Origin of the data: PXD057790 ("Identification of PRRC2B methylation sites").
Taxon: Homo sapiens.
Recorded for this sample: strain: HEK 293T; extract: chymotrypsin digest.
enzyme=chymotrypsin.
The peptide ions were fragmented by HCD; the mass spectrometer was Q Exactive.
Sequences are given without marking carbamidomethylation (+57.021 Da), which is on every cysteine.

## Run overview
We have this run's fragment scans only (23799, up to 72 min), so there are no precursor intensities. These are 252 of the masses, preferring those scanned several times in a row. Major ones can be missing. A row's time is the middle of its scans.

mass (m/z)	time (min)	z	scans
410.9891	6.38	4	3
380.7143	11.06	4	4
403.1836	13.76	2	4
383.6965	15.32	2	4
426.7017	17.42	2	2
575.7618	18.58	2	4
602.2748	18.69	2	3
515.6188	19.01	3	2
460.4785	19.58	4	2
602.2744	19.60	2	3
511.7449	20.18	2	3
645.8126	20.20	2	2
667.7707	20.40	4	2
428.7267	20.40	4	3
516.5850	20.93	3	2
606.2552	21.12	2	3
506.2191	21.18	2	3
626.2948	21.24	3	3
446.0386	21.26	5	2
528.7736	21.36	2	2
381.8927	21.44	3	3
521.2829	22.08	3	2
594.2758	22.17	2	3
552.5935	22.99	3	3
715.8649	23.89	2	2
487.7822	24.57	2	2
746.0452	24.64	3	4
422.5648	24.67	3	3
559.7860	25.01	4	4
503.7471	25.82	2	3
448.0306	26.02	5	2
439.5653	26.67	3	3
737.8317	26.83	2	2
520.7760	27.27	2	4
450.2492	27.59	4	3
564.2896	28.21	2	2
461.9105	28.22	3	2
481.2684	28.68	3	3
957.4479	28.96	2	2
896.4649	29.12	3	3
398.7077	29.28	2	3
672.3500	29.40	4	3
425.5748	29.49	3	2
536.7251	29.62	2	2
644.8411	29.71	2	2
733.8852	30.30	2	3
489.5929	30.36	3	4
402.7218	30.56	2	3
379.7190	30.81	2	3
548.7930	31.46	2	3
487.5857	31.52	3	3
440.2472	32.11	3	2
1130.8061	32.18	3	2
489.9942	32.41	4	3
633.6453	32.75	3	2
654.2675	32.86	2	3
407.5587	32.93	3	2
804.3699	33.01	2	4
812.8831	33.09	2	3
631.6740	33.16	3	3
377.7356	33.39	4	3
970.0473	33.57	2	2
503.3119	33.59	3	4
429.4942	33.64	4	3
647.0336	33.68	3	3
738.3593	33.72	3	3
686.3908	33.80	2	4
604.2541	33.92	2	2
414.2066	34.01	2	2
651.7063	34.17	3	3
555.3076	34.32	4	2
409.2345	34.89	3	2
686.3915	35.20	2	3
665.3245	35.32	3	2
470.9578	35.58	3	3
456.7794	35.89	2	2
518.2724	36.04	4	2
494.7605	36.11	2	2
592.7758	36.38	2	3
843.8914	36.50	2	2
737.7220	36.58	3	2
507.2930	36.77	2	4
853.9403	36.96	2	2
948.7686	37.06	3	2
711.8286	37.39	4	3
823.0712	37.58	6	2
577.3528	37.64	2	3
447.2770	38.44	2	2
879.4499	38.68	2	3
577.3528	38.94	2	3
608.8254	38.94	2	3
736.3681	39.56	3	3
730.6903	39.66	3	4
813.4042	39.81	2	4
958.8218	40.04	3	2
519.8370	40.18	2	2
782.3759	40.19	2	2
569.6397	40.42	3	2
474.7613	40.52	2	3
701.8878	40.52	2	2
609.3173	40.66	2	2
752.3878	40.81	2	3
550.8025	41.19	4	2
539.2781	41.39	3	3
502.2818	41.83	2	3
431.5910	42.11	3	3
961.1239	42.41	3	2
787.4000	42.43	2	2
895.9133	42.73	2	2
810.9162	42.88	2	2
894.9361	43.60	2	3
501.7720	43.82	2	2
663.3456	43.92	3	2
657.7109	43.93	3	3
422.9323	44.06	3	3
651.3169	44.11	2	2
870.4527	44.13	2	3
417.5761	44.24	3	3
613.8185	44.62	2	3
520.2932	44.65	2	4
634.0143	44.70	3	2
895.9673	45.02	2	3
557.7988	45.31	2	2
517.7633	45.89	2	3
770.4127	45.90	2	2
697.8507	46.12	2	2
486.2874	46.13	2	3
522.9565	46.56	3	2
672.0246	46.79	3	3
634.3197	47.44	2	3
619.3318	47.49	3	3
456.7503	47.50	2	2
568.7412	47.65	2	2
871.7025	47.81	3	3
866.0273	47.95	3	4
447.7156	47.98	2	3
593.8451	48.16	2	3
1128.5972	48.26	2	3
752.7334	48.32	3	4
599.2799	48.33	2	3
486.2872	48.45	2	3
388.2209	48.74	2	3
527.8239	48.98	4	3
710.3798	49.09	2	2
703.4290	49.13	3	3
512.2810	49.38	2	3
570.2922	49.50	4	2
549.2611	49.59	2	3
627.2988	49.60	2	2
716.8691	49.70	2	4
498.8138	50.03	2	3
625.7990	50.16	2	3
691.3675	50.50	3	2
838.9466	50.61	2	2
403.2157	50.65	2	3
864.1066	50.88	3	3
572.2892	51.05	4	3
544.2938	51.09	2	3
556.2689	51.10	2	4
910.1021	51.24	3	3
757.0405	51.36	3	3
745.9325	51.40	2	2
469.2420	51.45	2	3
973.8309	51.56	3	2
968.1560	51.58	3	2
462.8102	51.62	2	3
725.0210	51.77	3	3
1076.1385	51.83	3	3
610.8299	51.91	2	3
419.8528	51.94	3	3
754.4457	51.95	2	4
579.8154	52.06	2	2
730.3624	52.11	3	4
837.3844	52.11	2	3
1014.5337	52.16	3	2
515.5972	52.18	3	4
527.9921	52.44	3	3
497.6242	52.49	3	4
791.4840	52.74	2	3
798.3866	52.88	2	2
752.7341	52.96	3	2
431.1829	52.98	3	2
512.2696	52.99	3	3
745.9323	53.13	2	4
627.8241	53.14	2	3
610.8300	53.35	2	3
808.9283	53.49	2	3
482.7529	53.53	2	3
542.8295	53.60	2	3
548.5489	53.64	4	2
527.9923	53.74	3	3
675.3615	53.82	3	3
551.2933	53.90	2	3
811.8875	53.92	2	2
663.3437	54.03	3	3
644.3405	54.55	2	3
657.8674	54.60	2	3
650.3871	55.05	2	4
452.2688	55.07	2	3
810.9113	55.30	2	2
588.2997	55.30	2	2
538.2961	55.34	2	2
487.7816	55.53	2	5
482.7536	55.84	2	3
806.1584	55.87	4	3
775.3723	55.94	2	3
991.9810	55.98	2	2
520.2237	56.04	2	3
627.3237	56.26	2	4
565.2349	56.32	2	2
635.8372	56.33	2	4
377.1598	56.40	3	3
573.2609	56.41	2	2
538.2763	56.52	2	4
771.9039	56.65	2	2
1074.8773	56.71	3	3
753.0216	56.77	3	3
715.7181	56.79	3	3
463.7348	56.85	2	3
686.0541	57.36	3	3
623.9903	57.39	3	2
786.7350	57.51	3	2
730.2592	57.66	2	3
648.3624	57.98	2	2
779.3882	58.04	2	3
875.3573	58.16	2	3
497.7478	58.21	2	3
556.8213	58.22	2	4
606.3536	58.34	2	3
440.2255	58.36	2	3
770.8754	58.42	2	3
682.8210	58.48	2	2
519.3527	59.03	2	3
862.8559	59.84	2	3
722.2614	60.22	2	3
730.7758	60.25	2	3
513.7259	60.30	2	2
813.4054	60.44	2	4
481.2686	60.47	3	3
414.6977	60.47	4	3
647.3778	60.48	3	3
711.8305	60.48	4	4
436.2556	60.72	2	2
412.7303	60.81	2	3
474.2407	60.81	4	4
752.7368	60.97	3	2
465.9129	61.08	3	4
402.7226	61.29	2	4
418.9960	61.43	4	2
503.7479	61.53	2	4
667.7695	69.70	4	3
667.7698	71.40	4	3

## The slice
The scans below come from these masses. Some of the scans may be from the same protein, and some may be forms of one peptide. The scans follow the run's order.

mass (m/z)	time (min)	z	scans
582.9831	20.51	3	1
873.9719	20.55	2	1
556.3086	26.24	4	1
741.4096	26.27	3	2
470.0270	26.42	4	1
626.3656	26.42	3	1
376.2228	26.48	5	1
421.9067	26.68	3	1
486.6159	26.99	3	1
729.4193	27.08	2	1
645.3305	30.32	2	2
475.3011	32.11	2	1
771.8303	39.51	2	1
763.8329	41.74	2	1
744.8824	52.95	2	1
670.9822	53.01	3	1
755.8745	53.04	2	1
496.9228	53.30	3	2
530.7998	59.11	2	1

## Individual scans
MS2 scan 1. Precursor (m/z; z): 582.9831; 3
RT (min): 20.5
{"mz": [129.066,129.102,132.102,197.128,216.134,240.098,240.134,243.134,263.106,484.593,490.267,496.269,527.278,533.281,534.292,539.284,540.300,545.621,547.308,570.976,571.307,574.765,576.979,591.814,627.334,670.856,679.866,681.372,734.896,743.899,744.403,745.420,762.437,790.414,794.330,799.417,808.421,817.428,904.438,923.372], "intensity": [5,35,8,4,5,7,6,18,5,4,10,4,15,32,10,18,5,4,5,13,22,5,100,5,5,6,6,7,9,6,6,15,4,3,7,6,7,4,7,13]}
Candidate peptides:
1. EQKDRLSQSKASKEL (confidence 0.99)
Protein: Eukaryotic translation initiation factor 3 subunit B (EIF3B, P55884)
Marked peaks:
  132.102 y1+
  216.134 int SK
  240.098 b2-H2O+
  243.134 y2-H2O+
  547.308 y5+
  576.979 p-H2O+++
  591.814 b10-H2O++
  627.334 b11-H2O++
  681.372 y12++
  734.896 b13-H2O++
  743.899 b13++
  744.403 b13++ 13C
  745.420 y13++
  762.437 y7+
  799.417 b14-H2O++
  808.421 b14++

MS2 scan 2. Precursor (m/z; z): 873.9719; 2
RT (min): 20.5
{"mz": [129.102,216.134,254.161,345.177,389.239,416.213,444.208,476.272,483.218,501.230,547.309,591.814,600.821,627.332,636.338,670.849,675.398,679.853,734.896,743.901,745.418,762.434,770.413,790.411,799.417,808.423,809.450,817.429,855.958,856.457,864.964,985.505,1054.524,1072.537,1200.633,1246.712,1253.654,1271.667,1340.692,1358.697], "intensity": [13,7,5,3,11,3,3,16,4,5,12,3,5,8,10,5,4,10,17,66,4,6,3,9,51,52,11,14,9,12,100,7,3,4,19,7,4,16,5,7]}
The same neutral mass as scan 1, at another charge and at about the same time. Recurring here: scan 1's b13++, b14++, y5+, y7+ and y13++.
Candidate peptides:
1. EQKDRLSQSKASKEL (confidence 0.99)
Protein: Eukaryotic translation initiation factor 3 subunit B (EIF3B, P55884)
Marked peaks:
  216.134 int SK
  345.177 int SKE
  389.239 y3+
  416.213 int LSQS
  476.272 y4+
  483.218 b4-H2O+
  501.230 b4+
  547.309 y5+
  591.814 b10-H2O++
  600.821 b10++
  627.332 b11-H2O++
  636.338 b11++
  670.849 b12-H2O++
  675.398 y6+
  679.853 b12++
  734.896 b13-H2O++
  743.901 b13++
  745.418 y13++
  762.434 y7+
  770.413 b6+
  799.417 b14-H2O++
  808.423 b14++
  809.450 y14++
  864.964 p-H2O++
  985.505 b8+
  1054.524 b9-H2O+
  1072.537 b9+
  1200.633 b10+
  1246.712 y11+
  1253.654 b11-H2O+
  1271.667 b11+
  1340.692 b12-H2O+
  1358.697 b12+

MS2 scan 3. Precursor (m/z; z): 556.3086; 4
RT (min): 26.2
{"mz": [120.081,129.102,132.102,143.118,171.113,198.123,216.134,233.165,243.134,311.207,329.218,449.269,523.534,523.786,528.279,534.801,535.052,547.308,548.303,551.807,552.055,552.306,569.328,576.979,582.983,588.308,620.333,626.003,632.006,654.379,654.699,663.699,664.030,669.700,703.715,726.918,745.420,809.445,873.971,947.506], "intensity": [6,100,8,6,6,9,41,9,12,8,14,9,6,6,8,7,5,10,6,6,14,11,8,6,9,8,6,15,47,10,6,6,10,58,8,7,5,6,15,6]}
Against scan 2, this peptide measures about 475.28 Da heavier. Recurring here: that scan's y5+, y13++ and y14++. Moved by the same mass, divided by the ion's charge: scan 2's b11++ to 873.971 (b15++ here).
Candidate peptides:
1. SKIFEQKDRLSQSKASKEL (confidence 0.90)
Protein: Eukaryotic translation initiation factor 3 subunit B (EIF3B, P55884)
Marked peaks:
  120.081 immonium F
  132.102 y1+
  198.123 b2-H2O+
  216.134 b2+
  243.134 y2-H2O+
  311.207 b3-H2O+
  329.218 b3+
  547.308 y5+
  551.807 p-H2O++++
  552.055 p-NH3++++
  552.306 p-NH3++++ 13C
  582.983 b15+++
  588.308 b5-NH3+
  632.006 y16+++
  654.699 b17+++
  669.700 y17+++
  745.420 y13++
  809.445 y14++
  873.971 b15++
  947.506 y16++

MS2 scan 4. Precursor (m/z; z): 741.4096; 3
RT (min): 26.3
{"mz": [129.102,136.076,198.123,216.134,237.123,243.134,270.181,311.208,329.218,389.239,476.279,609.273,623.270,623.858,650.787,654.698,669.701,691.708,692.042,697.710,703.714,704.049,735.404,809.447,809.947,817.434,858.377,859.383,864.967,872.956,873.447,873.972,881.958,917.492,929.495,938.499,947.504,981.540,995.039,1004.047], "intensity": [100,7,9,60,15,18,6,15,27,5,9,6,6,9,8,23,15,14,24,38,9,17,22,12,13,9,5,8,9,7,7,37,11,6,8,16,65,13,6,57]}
The same neutral mass as scan 3, in a different charge state and at about the same time. The peaks in common include scan 3's b2+, b3+, b15++, y14++, y16++ and y17+++.
Candidate peptides:
1. SKIFEQKDRLSQSKASKEL (confidence 0.90)
Protein: Eukaryotic translation initiation factor 3 subunit B (EIF3B, P55884)
Marked peaks:
  198.123 b2-H2O+
  216.134 b2+
  243.134 y2-H2O+
  311.208 b3-H2O+
  329.218 b3+
  389.239 y3+
  623.858 y11++
  669.701 y17+++
  735.404 p-H2O+++
  809.447 y14++
  809.947 y14++ 13C
  864.967 b15-H2O++
  873.972 b15++
  917.492 b16++
  938.499 y16-H2O++
  947.504 y16++
  981.540 b17++
  995.039 y17-H2O++
  1004.047 y17++

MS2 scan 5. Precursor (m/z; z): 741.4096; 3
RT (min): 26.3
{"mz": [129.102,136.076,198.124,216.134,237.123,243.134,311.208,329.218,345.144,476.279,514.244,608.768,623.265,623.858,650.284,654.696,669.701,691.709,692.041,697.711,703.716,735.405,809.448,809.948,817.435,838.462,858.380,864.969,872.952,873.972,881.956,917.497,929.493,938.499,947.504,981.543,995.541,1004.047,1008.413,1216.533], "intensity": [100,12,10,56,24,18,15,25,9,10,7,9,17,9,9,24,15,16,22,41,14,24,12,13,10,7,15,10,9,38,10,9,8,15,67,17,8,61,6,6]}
Same precursor as scan 4 and at about the same time. Recurring here: scan 4's b15++, b16++, b17++, y11++, y14++, y16++, y17++ and y17+++.
Candidate peptides:
1. SKIFEQKDRLSQSKASKEL (confidence 0.99)
Protein: Eukaryotic translation initiation factor 3 subunit B (EIF3B, P55884)
Marked peaks:
  198.124 b2-H2O+
  216.134 b2+
  243.134 y2-H2O+
  311.208 b3-H2O+
  329.218 b3+
  623.858 y11++
  669.701 y17+++
  735.405 p-H2O+++
  809.448 y14++
  809.948 y14++ 13C
  838.462 b14++
  864.969 b15-H2O++
  873.972 b15++
  917.497 b16++
  938.499 y16-H2O++
  947.504 y16++
  981.543 b17++
  995.541 y17-NH3++
  1004.047 y17++

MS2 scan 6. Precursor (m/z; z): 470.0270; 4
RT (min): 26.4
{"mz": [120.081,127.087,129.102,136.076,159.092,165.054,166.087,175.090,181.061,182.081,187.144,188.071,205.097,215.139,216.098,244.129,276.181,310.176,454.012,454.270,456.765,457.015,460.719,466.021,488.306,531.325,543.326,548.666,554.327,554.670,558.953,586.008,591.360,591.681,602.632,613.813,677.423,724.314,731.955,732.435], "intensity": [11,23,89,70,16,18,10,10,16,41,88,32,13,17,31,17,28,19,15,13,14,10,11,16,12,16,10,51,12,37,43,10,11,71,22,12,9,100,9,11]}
Candidate peptides:
1. SQEQIKQIKKDLKKY (confidence 0.90)
Protein: Eukaryotic translation initiation factor 3 subunit B (EIF3B, P55884)
Marked peaks:
  136.076 immonium Y
  182.081 y1+
  216.098 b2+
  276.181 y4++
  310.176 y2+
  554.670 y13+++

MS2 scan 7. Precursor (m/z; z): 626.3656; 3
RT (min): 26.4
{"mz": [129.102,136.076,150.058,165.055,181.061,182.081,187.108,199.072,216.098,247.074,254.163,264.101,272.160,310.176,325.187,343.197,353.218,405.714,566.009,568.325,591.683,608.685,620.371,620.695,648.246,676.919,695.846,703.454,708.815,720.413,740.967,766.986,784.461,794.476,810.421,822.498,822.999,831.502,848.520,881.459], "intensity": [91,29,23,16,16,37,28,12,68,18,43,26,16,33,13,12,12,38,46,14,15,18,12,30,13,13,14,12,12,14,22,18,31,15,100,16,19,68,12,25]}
Same neutral mass as scan 6, at another charge and at about the same time. The peaks in common include that scan's b2+, y1+ and y2+.
Candidate peptides:
1. SQEQIKQIKKDLKKY (confidence 0.90)
Protein: Eukaryotic translation initiation factor 3 subunit B (EIF3B, P55884)
Marked peaks:
  136.076 immonium Y
  182.081 y1+
  199.072 b2-NH3+
  216.098 b2+
  310.176 y2+
  620.695 p-NH3+++
  720.413 b12++
  766.986 y12++
  784.461 b13++
  794.476 y6+
  822.498 y13-H2O++
  822.999 y13-H2O++ 13C
  831.502 y13++

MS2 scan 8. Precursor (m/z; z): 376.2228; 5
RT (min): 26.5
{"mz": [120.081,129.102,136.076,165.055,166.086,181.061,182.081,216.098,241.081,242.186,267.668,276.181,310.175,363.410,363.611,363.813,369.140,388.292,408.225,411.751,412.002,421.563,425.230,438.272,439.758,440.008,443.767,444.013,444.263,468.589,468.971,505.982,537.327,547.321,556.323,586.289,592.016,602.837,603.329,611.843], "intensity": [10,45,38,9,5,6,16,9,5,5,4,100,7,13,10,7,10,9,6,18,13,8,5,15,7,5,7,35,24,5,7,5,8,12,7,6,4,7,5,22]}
The same neutral mass as scan 6, in a different charge state and at about the same time. Recurring here: that scan's b2+, y1+, y2+ and y4++.
Candidate peptides:
1. SQEQIKQIKKDLKKY (confidence 0.99)
Protein: Eukaryotic translation initiation factor 3 subunit B (EIF3B, P55884)
Marked peaks:
  136.076 immonium Y
  182.081 y1+
  216.098 b2+
  267.668 y4-NH3++
  276.181 y4++
  310.175 y2+
  438.272 y3+
  468.971 y11+++
  586.289 b5+

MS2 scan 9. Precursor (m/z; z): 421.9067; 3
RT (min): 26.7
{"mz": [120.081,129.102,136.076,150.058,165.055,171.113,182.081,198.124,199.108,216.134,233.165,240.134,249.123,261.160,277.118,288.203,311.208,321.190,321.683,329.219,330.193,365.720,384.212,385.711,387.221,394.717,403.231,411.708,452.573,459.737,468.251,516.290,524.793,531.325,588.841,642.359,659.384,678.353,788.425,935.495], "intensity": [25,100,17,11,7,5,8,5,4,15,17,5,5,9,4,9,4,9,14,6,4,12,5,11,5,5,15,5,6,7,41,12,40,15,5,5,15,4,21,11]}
Compared with scan 3, this peptide measures about 958.51 Da lighter. The peaks in common include that scan's b2+ and b3+. Shifted by that mass, divided by the ion's charge: that scan's y14++ to 330.193 (y5++ here), y16++ to 468.251 (y7++ here).
Candidate peptides:
1. SKIFEQKDRL (confidence 0.99)
Protein: Eukaryotic translation initiation factor 3 subunit B (EIF3B, P55884)
Marked peaks:
  120.081 immonium F
  198.124 b2-H2O+
  199.108 b2-NH3+
  216.134 b2+
  233.165 int IF-CO
  249.123 int FE-CO
  261.160 int IF
  277.118 int FE
  288.203 y2+
  311.208 b3-H2O+
  321.190 y5-H2O++
  321.683 y5-NH3++
  329.219 b3+
  330.193 y5++
  385.711 y6-H2O++
  394.717 y6++
  403.231 y3+
  459.737 y7-NH3++
  468.251 y7++
  524.793 y8++
  531.325 y4+
  588.841 y9++
  642.359 y5-NH3+
  659.384 y5+
  788.425 y6+
  935.495 y7+

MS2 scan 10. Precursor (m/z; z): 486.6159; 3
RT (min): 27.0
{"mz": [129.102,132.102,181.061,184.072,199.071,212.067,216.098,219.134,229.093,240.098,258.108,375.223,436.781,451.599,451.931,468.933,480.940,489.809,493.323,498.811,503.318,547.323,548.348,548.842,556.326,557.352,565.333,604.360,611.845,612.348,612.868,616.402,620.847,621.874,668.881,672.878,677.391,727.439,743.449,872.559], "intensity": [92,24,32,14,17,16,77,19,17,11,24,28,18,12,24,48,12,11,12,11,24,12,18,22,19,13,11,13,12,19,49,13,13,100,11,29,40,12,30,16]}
Relative to scan 7, this peptide measures about 419.25 Da lighter. The peaks in common include that scan's b2+. Moved by the same mass, divided by the ion's charge: scan 7's y6+ to 375.223 (y3+ here), y12++ to 557.352 (y9++ here), y13++ to 621.874 (y10++ here).
Candidate peptides:
1. SQEQIKQIKKDL (confidence 0.99)
Protein: Eukaryotic translation initiation factor 3 subunit B (EIF3B, P55884)
Marked peaks:
  132.102 y1+
  199.071 b2-NH3+
  216.098 b2+
  240.098 int QE-H2O
  258.108 int QE
  375.223 y3+
  436.781 y7++
  480.940 p-NH3+++
  493.323 y8++
  503.318 y4+
  548.348 y9-H2O++
  548.842 y9-NH3++
  557.352 y9++
  612.868 y10-H2O++
  616.402 y5+
  621.874 y10++
  677.391 y11-NH3++
  727.439 y6-NH3+
  872.559 y7+

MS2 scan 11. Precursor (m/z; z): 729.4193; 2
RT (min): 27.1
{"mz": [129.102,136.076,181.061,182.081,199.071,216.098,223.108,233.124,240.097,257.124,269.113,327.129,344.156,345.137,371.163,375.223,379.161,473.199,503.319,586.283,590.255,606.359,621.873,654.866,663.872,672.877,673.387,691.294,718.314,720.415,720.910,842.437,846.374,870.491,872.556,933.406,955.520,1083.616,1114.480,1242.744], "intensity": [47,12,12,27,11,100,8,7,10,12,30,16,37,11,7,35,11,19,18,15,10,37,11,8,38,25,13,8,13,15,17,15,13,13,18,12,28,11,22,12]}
Same neutral mass as scan 10, in a different charge state and at about the same time. Shared peaks include that scan's b2+, y3+, y4+, y7+ and y10++.
Candidate peptides:
1. SQEQIKQIKKDL (confidence 0.99)
Protein: Eukaryotic translation initiation factor 3 subunit B (EIF3B, P55884)
Marked peaks:
  199.071 b2-NH3+
  216.098 b2+
  327.129 b3-H2O+
  345.137 b3+
  375.223 y3+
  473.199 b4+
  503.319 y4+
  586.283 b5+
  606.359 b10++
  621.873 y10++
  654.866 b11-H2O++
  663.872 b11++
  720.415 p-H2O++
  720.910 p-NH3++
  842.437 b7+
  872.556 y7+
  955.520 b8+
  1083.616 b9+
  1242.744 y10+

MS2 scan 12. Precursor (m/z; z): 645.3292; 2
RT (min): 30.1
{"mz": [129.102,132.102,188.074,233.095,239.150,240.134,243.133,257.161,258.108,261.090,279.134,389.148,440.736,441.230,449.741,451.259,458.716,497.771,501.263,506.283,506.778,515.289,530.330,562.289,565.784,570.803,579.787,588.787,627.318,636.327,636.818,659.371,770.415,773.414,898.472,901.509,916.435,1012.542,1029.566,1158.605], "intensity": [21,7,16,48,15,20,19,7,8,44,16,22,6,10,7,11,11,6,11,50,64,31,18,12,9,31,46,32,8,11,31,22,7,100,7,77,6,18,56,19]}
Candidate peptides:
1. MEQKNERLEL (confidence 0.99)
Protein: Eukaryotic translation initiation factor 3 subunit B (EIF3B, P55884)
Marked peaks:
  132.102 y1+
  233.095 a2+
  243.133 y2-H2O+
  257.161 int QK
  258.108 int EQ
  261.090 b2+
  389.148 b3+
  451.259 y7++
  458.716 b7++
  506.283 y8-H2O++
  506.778 y8-NH3++
  515.289 y8++
  530.330 y4+
  570.803 y9-H2O++
  579.787 b9++
  636.327 p-H2O++
  636.818 p-NH3++
  659.371 y5+
  773.414 y6+
  901.509 y7+
  916.435 b7+
  1012.542 y8-NH3+
  1029.566 y8+
  1158.605 y9+

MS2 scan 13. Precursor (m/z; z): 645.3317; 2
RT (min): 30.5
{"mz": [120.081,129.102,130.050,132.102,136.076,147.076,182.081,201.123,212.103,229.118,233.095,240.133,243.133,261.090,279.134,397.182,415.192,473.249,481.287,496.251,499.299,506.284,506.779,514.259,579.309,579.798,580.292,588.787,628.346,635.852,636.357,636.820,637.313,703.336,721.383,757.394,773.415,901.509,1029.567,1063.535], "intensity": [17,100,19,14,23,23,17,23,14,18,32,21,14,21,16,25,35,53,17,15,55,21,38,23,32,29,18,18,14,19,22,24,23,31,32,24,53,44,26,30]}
Same precursor as scan 12 and at about the same time. Shared peaks include scan 12's b2+, y1+, y6+, y7+ and y8+.
Candidate peptides:
1. MEQKNERLEL (confidence 0.90)
Protein: Eukaryotic translation initiation factor 3 subunit B (EIF3B, P55884)
Marked peaks:
  132.102 y1+
  233.095 a2+
  243.133 y2-H2O+
  261.090 b2+
  506.284 y8-H2O++
  506.779 y8-NH3++
  636.820 p-NH3++
  773.415 y6+
  901.509 y7+
  1029.567 y8+

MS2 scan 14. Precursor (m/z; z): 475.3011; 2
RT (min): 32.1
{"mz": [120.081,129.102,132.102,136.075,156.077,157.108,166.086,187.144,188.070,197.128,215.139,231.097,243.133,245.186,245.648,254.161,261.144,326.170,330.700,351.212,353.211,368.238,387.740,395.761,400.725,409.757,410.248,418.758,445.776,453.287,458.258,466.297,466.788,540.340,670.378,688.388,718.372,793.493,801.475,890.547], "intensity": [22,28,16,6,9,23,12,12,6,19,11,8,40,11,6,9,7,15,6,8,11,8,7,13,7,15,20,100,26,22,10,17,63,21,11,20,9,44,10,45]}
Candidate peptides:
1. RPRPPTLL (confidence 0.95)
Protein: Eukaryotic translation initiation factor 3 subunit B (EIF3B, P55884)
Marked peaks:
  132.102 y1+
  245.186 y2+
  245.648 b4-NH3++
  254.161 b2+
  351.212 int PRP
  353.211 b6++
  409.757 b7++
  466.297 p-H2O++
  466.788 p-NH3++
  540.340 y5+
  688.388 b6-NH3+
  793.493 y7+
  801.475 b7-NH3+

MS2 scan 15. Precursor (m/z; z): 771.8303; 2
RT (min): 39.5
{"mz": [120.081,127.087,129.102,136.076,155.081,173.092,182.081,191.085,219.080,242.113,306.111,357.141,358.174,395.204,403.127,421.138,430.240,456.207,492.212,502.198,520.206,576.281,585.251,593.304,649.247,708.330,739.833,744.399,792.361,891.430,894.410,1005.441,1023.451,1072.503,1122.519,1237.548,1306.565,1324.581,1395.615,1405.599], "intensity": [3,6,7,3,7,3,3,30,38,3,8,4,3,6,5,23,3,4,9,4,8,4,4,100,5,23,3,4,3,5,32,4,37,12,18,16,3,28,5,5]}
Candidate peptides:
1. M(ox)ASDVEWDPTGRY (confidence 0.99)
Protein: Eukaryotic translation initiation factor 3 subunit B (EIF3B, P55884)
Marked peaks:
  136.076 immonium Y
  155.081 b2-CH4SO+
  182.081 y1+
  191.085 a2+
  219.080 b2+
  242.113 b3-CH4SO+
  306.111 b3+
  357.141 b4-CH4SO+
  395.204 y3+
  403.127 b4-H2O+
  421.138 b4+
  456.207 b5-CH4SO+
  492.212 a5+
  502.198 b5-H2O+
  520.206 b5+
  576.281 y5-NH3+
  585.251 b6-CH4SO+
  593.304 y5+
  649.247 b6+
  708.330 y6+
  739.833 p-CH4SO++
  894.410 y7+
  1005.441 y8-H2O+
  1023.451 y8+
  1122.519 y9+
  1237.548 y10+
  1306.565 y11-H2O+
  1324.581 y11+
  1395.615 y12+

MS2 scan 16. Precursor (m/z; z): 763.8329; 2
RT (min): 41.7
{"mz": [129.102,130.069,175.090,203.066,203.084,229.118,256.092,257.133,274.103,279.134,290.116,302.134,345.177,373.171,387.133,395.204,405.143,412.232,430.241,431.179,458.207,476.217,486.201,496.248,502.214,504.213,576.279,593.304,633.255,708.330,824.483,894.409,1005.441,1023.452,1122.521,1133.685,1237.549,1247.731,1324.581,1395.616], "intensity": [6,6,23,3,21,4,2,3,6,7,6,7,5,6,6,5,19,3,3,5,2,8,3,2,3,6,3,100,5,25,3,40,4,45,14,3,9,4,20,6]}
Against scan 15, this peptide measures about 15.99 Da lighter. Shared peaks include scan 15's y5+, y6+, y7+, y8+, y9+, y10+, y11+ and y12+. Moved by the same mass: scan 15's b2+ to 203.084, b3+ to 290.116, b4+ to 405.143, b5+ to 504.213, b6+ to 633.255.
Candidate peptides:
1. MASDVEWDPTGRY (confidence 0.99)
Protein: Eukaryotic translation initiation factor 3 subunit B (EIF3B, P55884)
Marked peaks:
  175.090 a2+
  203.066 int SD
  203.084 b2+
  229.118 int VE
  256.092 int ASD-H2O
  274.103 int ASD
  290.116 b3+
  302.134 int SDV
  373.171 int ASDV
  387.133 b4-H2O+
  395.204 y3+
  405.143 b4+
  412.232 int PTGR
  431.179 int SDVE
  476.217 a5+
  486.201 b5-H2O+
  496.248 y4+
  504.213 b5+
  576.279 y5-NH3+
  593.304 y5+
  633.255 b6+
  708.330 y6+
  894.409 y7+
  1005.441 y8-H2O+
  1023.452 y8+
  1122.521 y9+
  1237.549 y10+
  1324.581 y11+
  1395.616 y12+

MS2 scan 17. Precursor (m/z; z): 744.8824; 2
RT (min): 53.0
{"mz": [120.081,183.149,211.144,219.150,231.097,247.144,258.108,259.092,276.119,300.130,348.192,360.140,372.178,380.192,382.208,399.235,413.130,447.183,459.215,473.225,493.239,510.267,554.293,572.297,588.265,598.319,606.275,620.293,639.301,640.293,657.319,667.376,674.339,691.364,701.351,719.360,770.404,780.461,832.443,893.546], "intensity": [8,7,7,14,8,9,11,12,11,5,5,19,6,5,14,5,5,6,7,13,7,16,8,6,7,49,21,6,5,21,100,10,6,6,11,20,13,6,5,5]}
Candidate peptides:
1. FVTEEIIPLGNQE (confidence 0.99)
Protein: Eukaryotic translation initiation factor 3 subunit B (EIF3B, P55884)
Marked peaks:
  120.081 immonium F
  183.149 int IP-CO
  211.144 int IP
  219.150 a2+
  231.097 int TE
  247.144 b2+
  258.108 y2-H2O+
  259.092 y2-NH3+
  276.119 y2+
  300.130 int GNQ
  348.192 b3+
  360.140 int TEE
  372.178 int EEI
  382.208 int PLGN
  447.183 y4+
  473.225 int TEEI
  510.267 int PLGNQ
  588.265 b5-H2O+
  606.275 b5+
  640.293 y6-NH3+
  657.319 y6+
  691.364 a6+
  701.351 b6-H2O+
  719.360 b6+
  770.404 y7+
  832.443 b7+

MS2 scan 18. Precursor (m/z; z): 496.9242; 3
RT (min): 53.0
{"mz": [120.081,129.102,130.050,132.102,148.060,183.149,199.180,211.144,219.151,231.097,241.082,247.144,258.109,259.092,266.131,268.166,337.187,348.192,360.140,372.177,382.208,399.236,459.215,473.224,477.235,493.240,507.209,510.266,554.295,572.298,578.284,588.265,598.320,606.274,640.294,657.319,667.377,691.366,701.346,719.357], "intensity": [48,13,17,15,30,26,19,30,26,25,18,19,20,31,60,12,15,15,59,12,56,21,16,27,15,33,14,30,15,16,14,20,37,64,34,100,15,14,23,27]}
Same neutral mass as scan 17, at another charge and at about the same time. The peaks in common include scan 17's b2+, b3+, b5+, b6+ and y6+.
Candidate peptides:
1. FVTEEIIPLGNQE (confidence 0.99)
Protein: Eukaryotic translation initiation factor 3 subunit B (EIF3B, P55884)
Marked peaks:
  120.081 immonium F
  130.050 y1-H2O+
  148.060 y1+
  183.149 int IP-CO
  211.144 int IP
  219.151 a2+
  231.097 int TE
  247.144 b2+
  258.109 y2-H2O+
  259.092 y2-NH3+
  268.166 int PLG
  348.192 b3+
  360.140 int TEE
  372.177 int EEI
  382.208 int PLGN
  473.224 int TEEI
  477.235 b4+
  510.266 int PLGNQ
  578.284 a5+
  588.265 b5-H2O+
  606.274 b5+
  640.294 y6-NH3+
  657.319 y6+
  691.366 a6+
  701.346 b6-H2O+
  719.357 b6+

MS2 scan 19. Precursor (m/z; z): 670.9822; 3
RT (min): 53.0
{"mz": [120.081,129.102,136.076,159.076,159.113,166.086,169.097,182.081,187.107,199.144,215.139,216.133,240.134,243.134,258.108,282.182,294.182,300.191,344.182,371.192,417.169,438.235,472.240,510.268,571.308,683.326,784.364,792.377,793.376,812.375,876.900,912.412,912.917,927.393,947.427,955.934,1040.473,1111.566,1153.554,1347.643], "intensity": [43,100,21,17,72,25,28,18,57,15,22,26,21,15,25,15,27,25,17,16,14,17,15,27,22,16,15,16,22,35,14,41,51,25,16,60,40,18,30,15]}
Candidate peptides:
1. VSAEEFGHLLDENMGSKF isolated at M+1 (confidence 0.99)
Protein: CCAAT/enhancer-binding protein zeta (CEBPZ, Q03701)
Marked peaks:
  120.081 immonium F
  159.076 int SA
  159.113 a2+
  166.086 y1+
  169.097 b2-H2O+
  187.107 b2+
  216.133 int SK
  240.134 b3-H2O+
  294.182 y2+
  438.235 y4+
  683.326 y6+
  812.375 y7+
  876.900 y15++
  912.412 y16++
  912.917 y16++ 13C
  927.393 y8+
  947.427 y17-NH3++
  955.934 y17++
  1040.473 y9+
  1153.554 y10+
  1347.643 y12+

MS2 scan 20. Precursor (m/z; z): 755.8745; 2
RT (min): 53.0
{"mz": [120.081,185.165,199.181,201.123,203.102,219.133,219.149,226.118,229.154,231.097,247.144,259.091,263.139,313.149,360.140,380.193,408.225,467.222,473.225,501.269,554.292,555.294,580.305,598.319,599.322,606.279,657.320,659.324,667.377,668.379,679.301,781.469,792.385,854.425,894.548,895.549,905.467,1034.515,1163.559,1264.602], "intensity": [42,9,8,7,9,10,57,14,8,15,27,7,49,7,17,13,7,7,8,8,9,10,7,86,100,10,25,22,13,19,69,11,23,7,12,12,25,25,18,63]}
Candidate peptides: unassigned

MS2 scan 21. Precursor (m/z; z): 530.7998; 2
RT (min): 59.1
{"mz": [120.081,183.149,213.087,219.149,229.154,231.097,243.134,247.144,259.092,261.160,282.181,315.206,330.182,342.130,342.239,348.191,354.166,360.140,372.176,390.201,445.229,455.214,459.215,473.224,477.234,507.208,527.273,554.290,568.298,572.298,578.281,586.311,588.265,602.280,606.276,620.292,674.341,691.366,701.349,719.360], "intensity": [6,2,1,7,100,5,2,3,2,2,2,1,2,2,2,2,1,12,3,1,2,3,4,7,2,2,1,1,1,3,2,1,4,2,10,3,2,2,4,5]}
Relative to scan 17, the neutral mass is about 428.17 Da lighter. Shared peaks include scan 17's b2+, b3+, b5+ and b6+. Shifted by that mass: scan 17's y6+ to 229.154 (y2+ here), y7+ to 342.239 (y3+ here).
Candidate peptides:
1. FVTEEIIPL (confidence 0.95)
Protein: Eukaryotic translation initiation factor 3 subunit B (EIF3B, P55884)
Marked peaks:
  120.081 immonium F
  213.087 int TE-H2O
  219.149 a2+
  229.154 y2+
  231.097 int TE
  243.134 int EI
  247.144 b2+
  259.092 int EE
  330.182 b3-H2O+
  342.130 int TEE-H2O
  342.239 y3+
  348.191 b3+
  354.166 int EEI-H2O
  360.140 int TEE
  372.176 int EEI
  473.224 int TEEI
  477.234 b4+
  578.281 a5+
  588.265 b5-H2O+
  606.276 b5+
  691.366 a6+
  701.349 b6-H2O+
  719.360 b6+

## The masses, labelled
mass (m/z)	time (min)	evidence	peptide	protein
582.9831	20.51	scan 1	EQKDRLSQSKASKEL	EIF3B
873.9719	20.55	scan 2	EQKDRLSQSKASKEL	EIF3B
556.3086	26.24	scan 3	SKIFEQKDRLSQSKASKEL	EIF3B
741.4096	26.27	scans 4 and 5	SKIFEQKDRLSQSKASKEL	EIF3B
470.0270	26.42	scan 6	SQEQIKQIKKDLKKY	EIF3B
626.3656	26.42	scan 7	SQEQIKQIKKDLKKY	EIF3B
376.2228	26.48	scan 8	SQEQIKQIKKDLKKY	EIF3B
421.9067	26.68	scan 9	SKIFEQKDRL	EIF3B
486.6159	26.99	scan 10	SQEQIKQIKKDL	EIF3B
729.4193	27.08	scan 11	SQEQIKQIKKDL	EIF3B
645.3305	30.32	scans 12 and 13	MEQKNERLEL	EIF3B
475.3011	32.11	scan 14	RPRPPTLL	EIF3B
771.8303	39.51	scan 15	M(ox)ASDVEWDPTGRY	EIF3B
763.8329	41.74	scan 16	MASDVEWDPTGRY	EIF3B
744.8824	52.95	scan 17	FVTEEIIPLGNQE	EIF3B
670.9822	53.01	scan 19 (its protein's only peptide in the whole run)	VSAEEFGHLLDENMGSKF isolated at M+1	CEBPZ (rests on one peptide)
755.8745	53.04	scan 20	unknown	-
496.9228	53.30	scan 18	FVTEEIIPLGNQE	EIF3B
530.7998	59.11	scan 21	FVTEEIIPL	EIF3B

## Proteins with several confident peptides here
- Scans 1, 2, 3, 4, 5, 6, 7, 8, 9, 10, 11, 12, 13, 14, 15, 16, 17, 18 and 21: 10 peptides of Eukaryotic translation initiation factor 3 subunit B (EIF3B, P55884). These scans cover residues 653-665, 705-746, 769-778 and 802-814 of its 814 residues.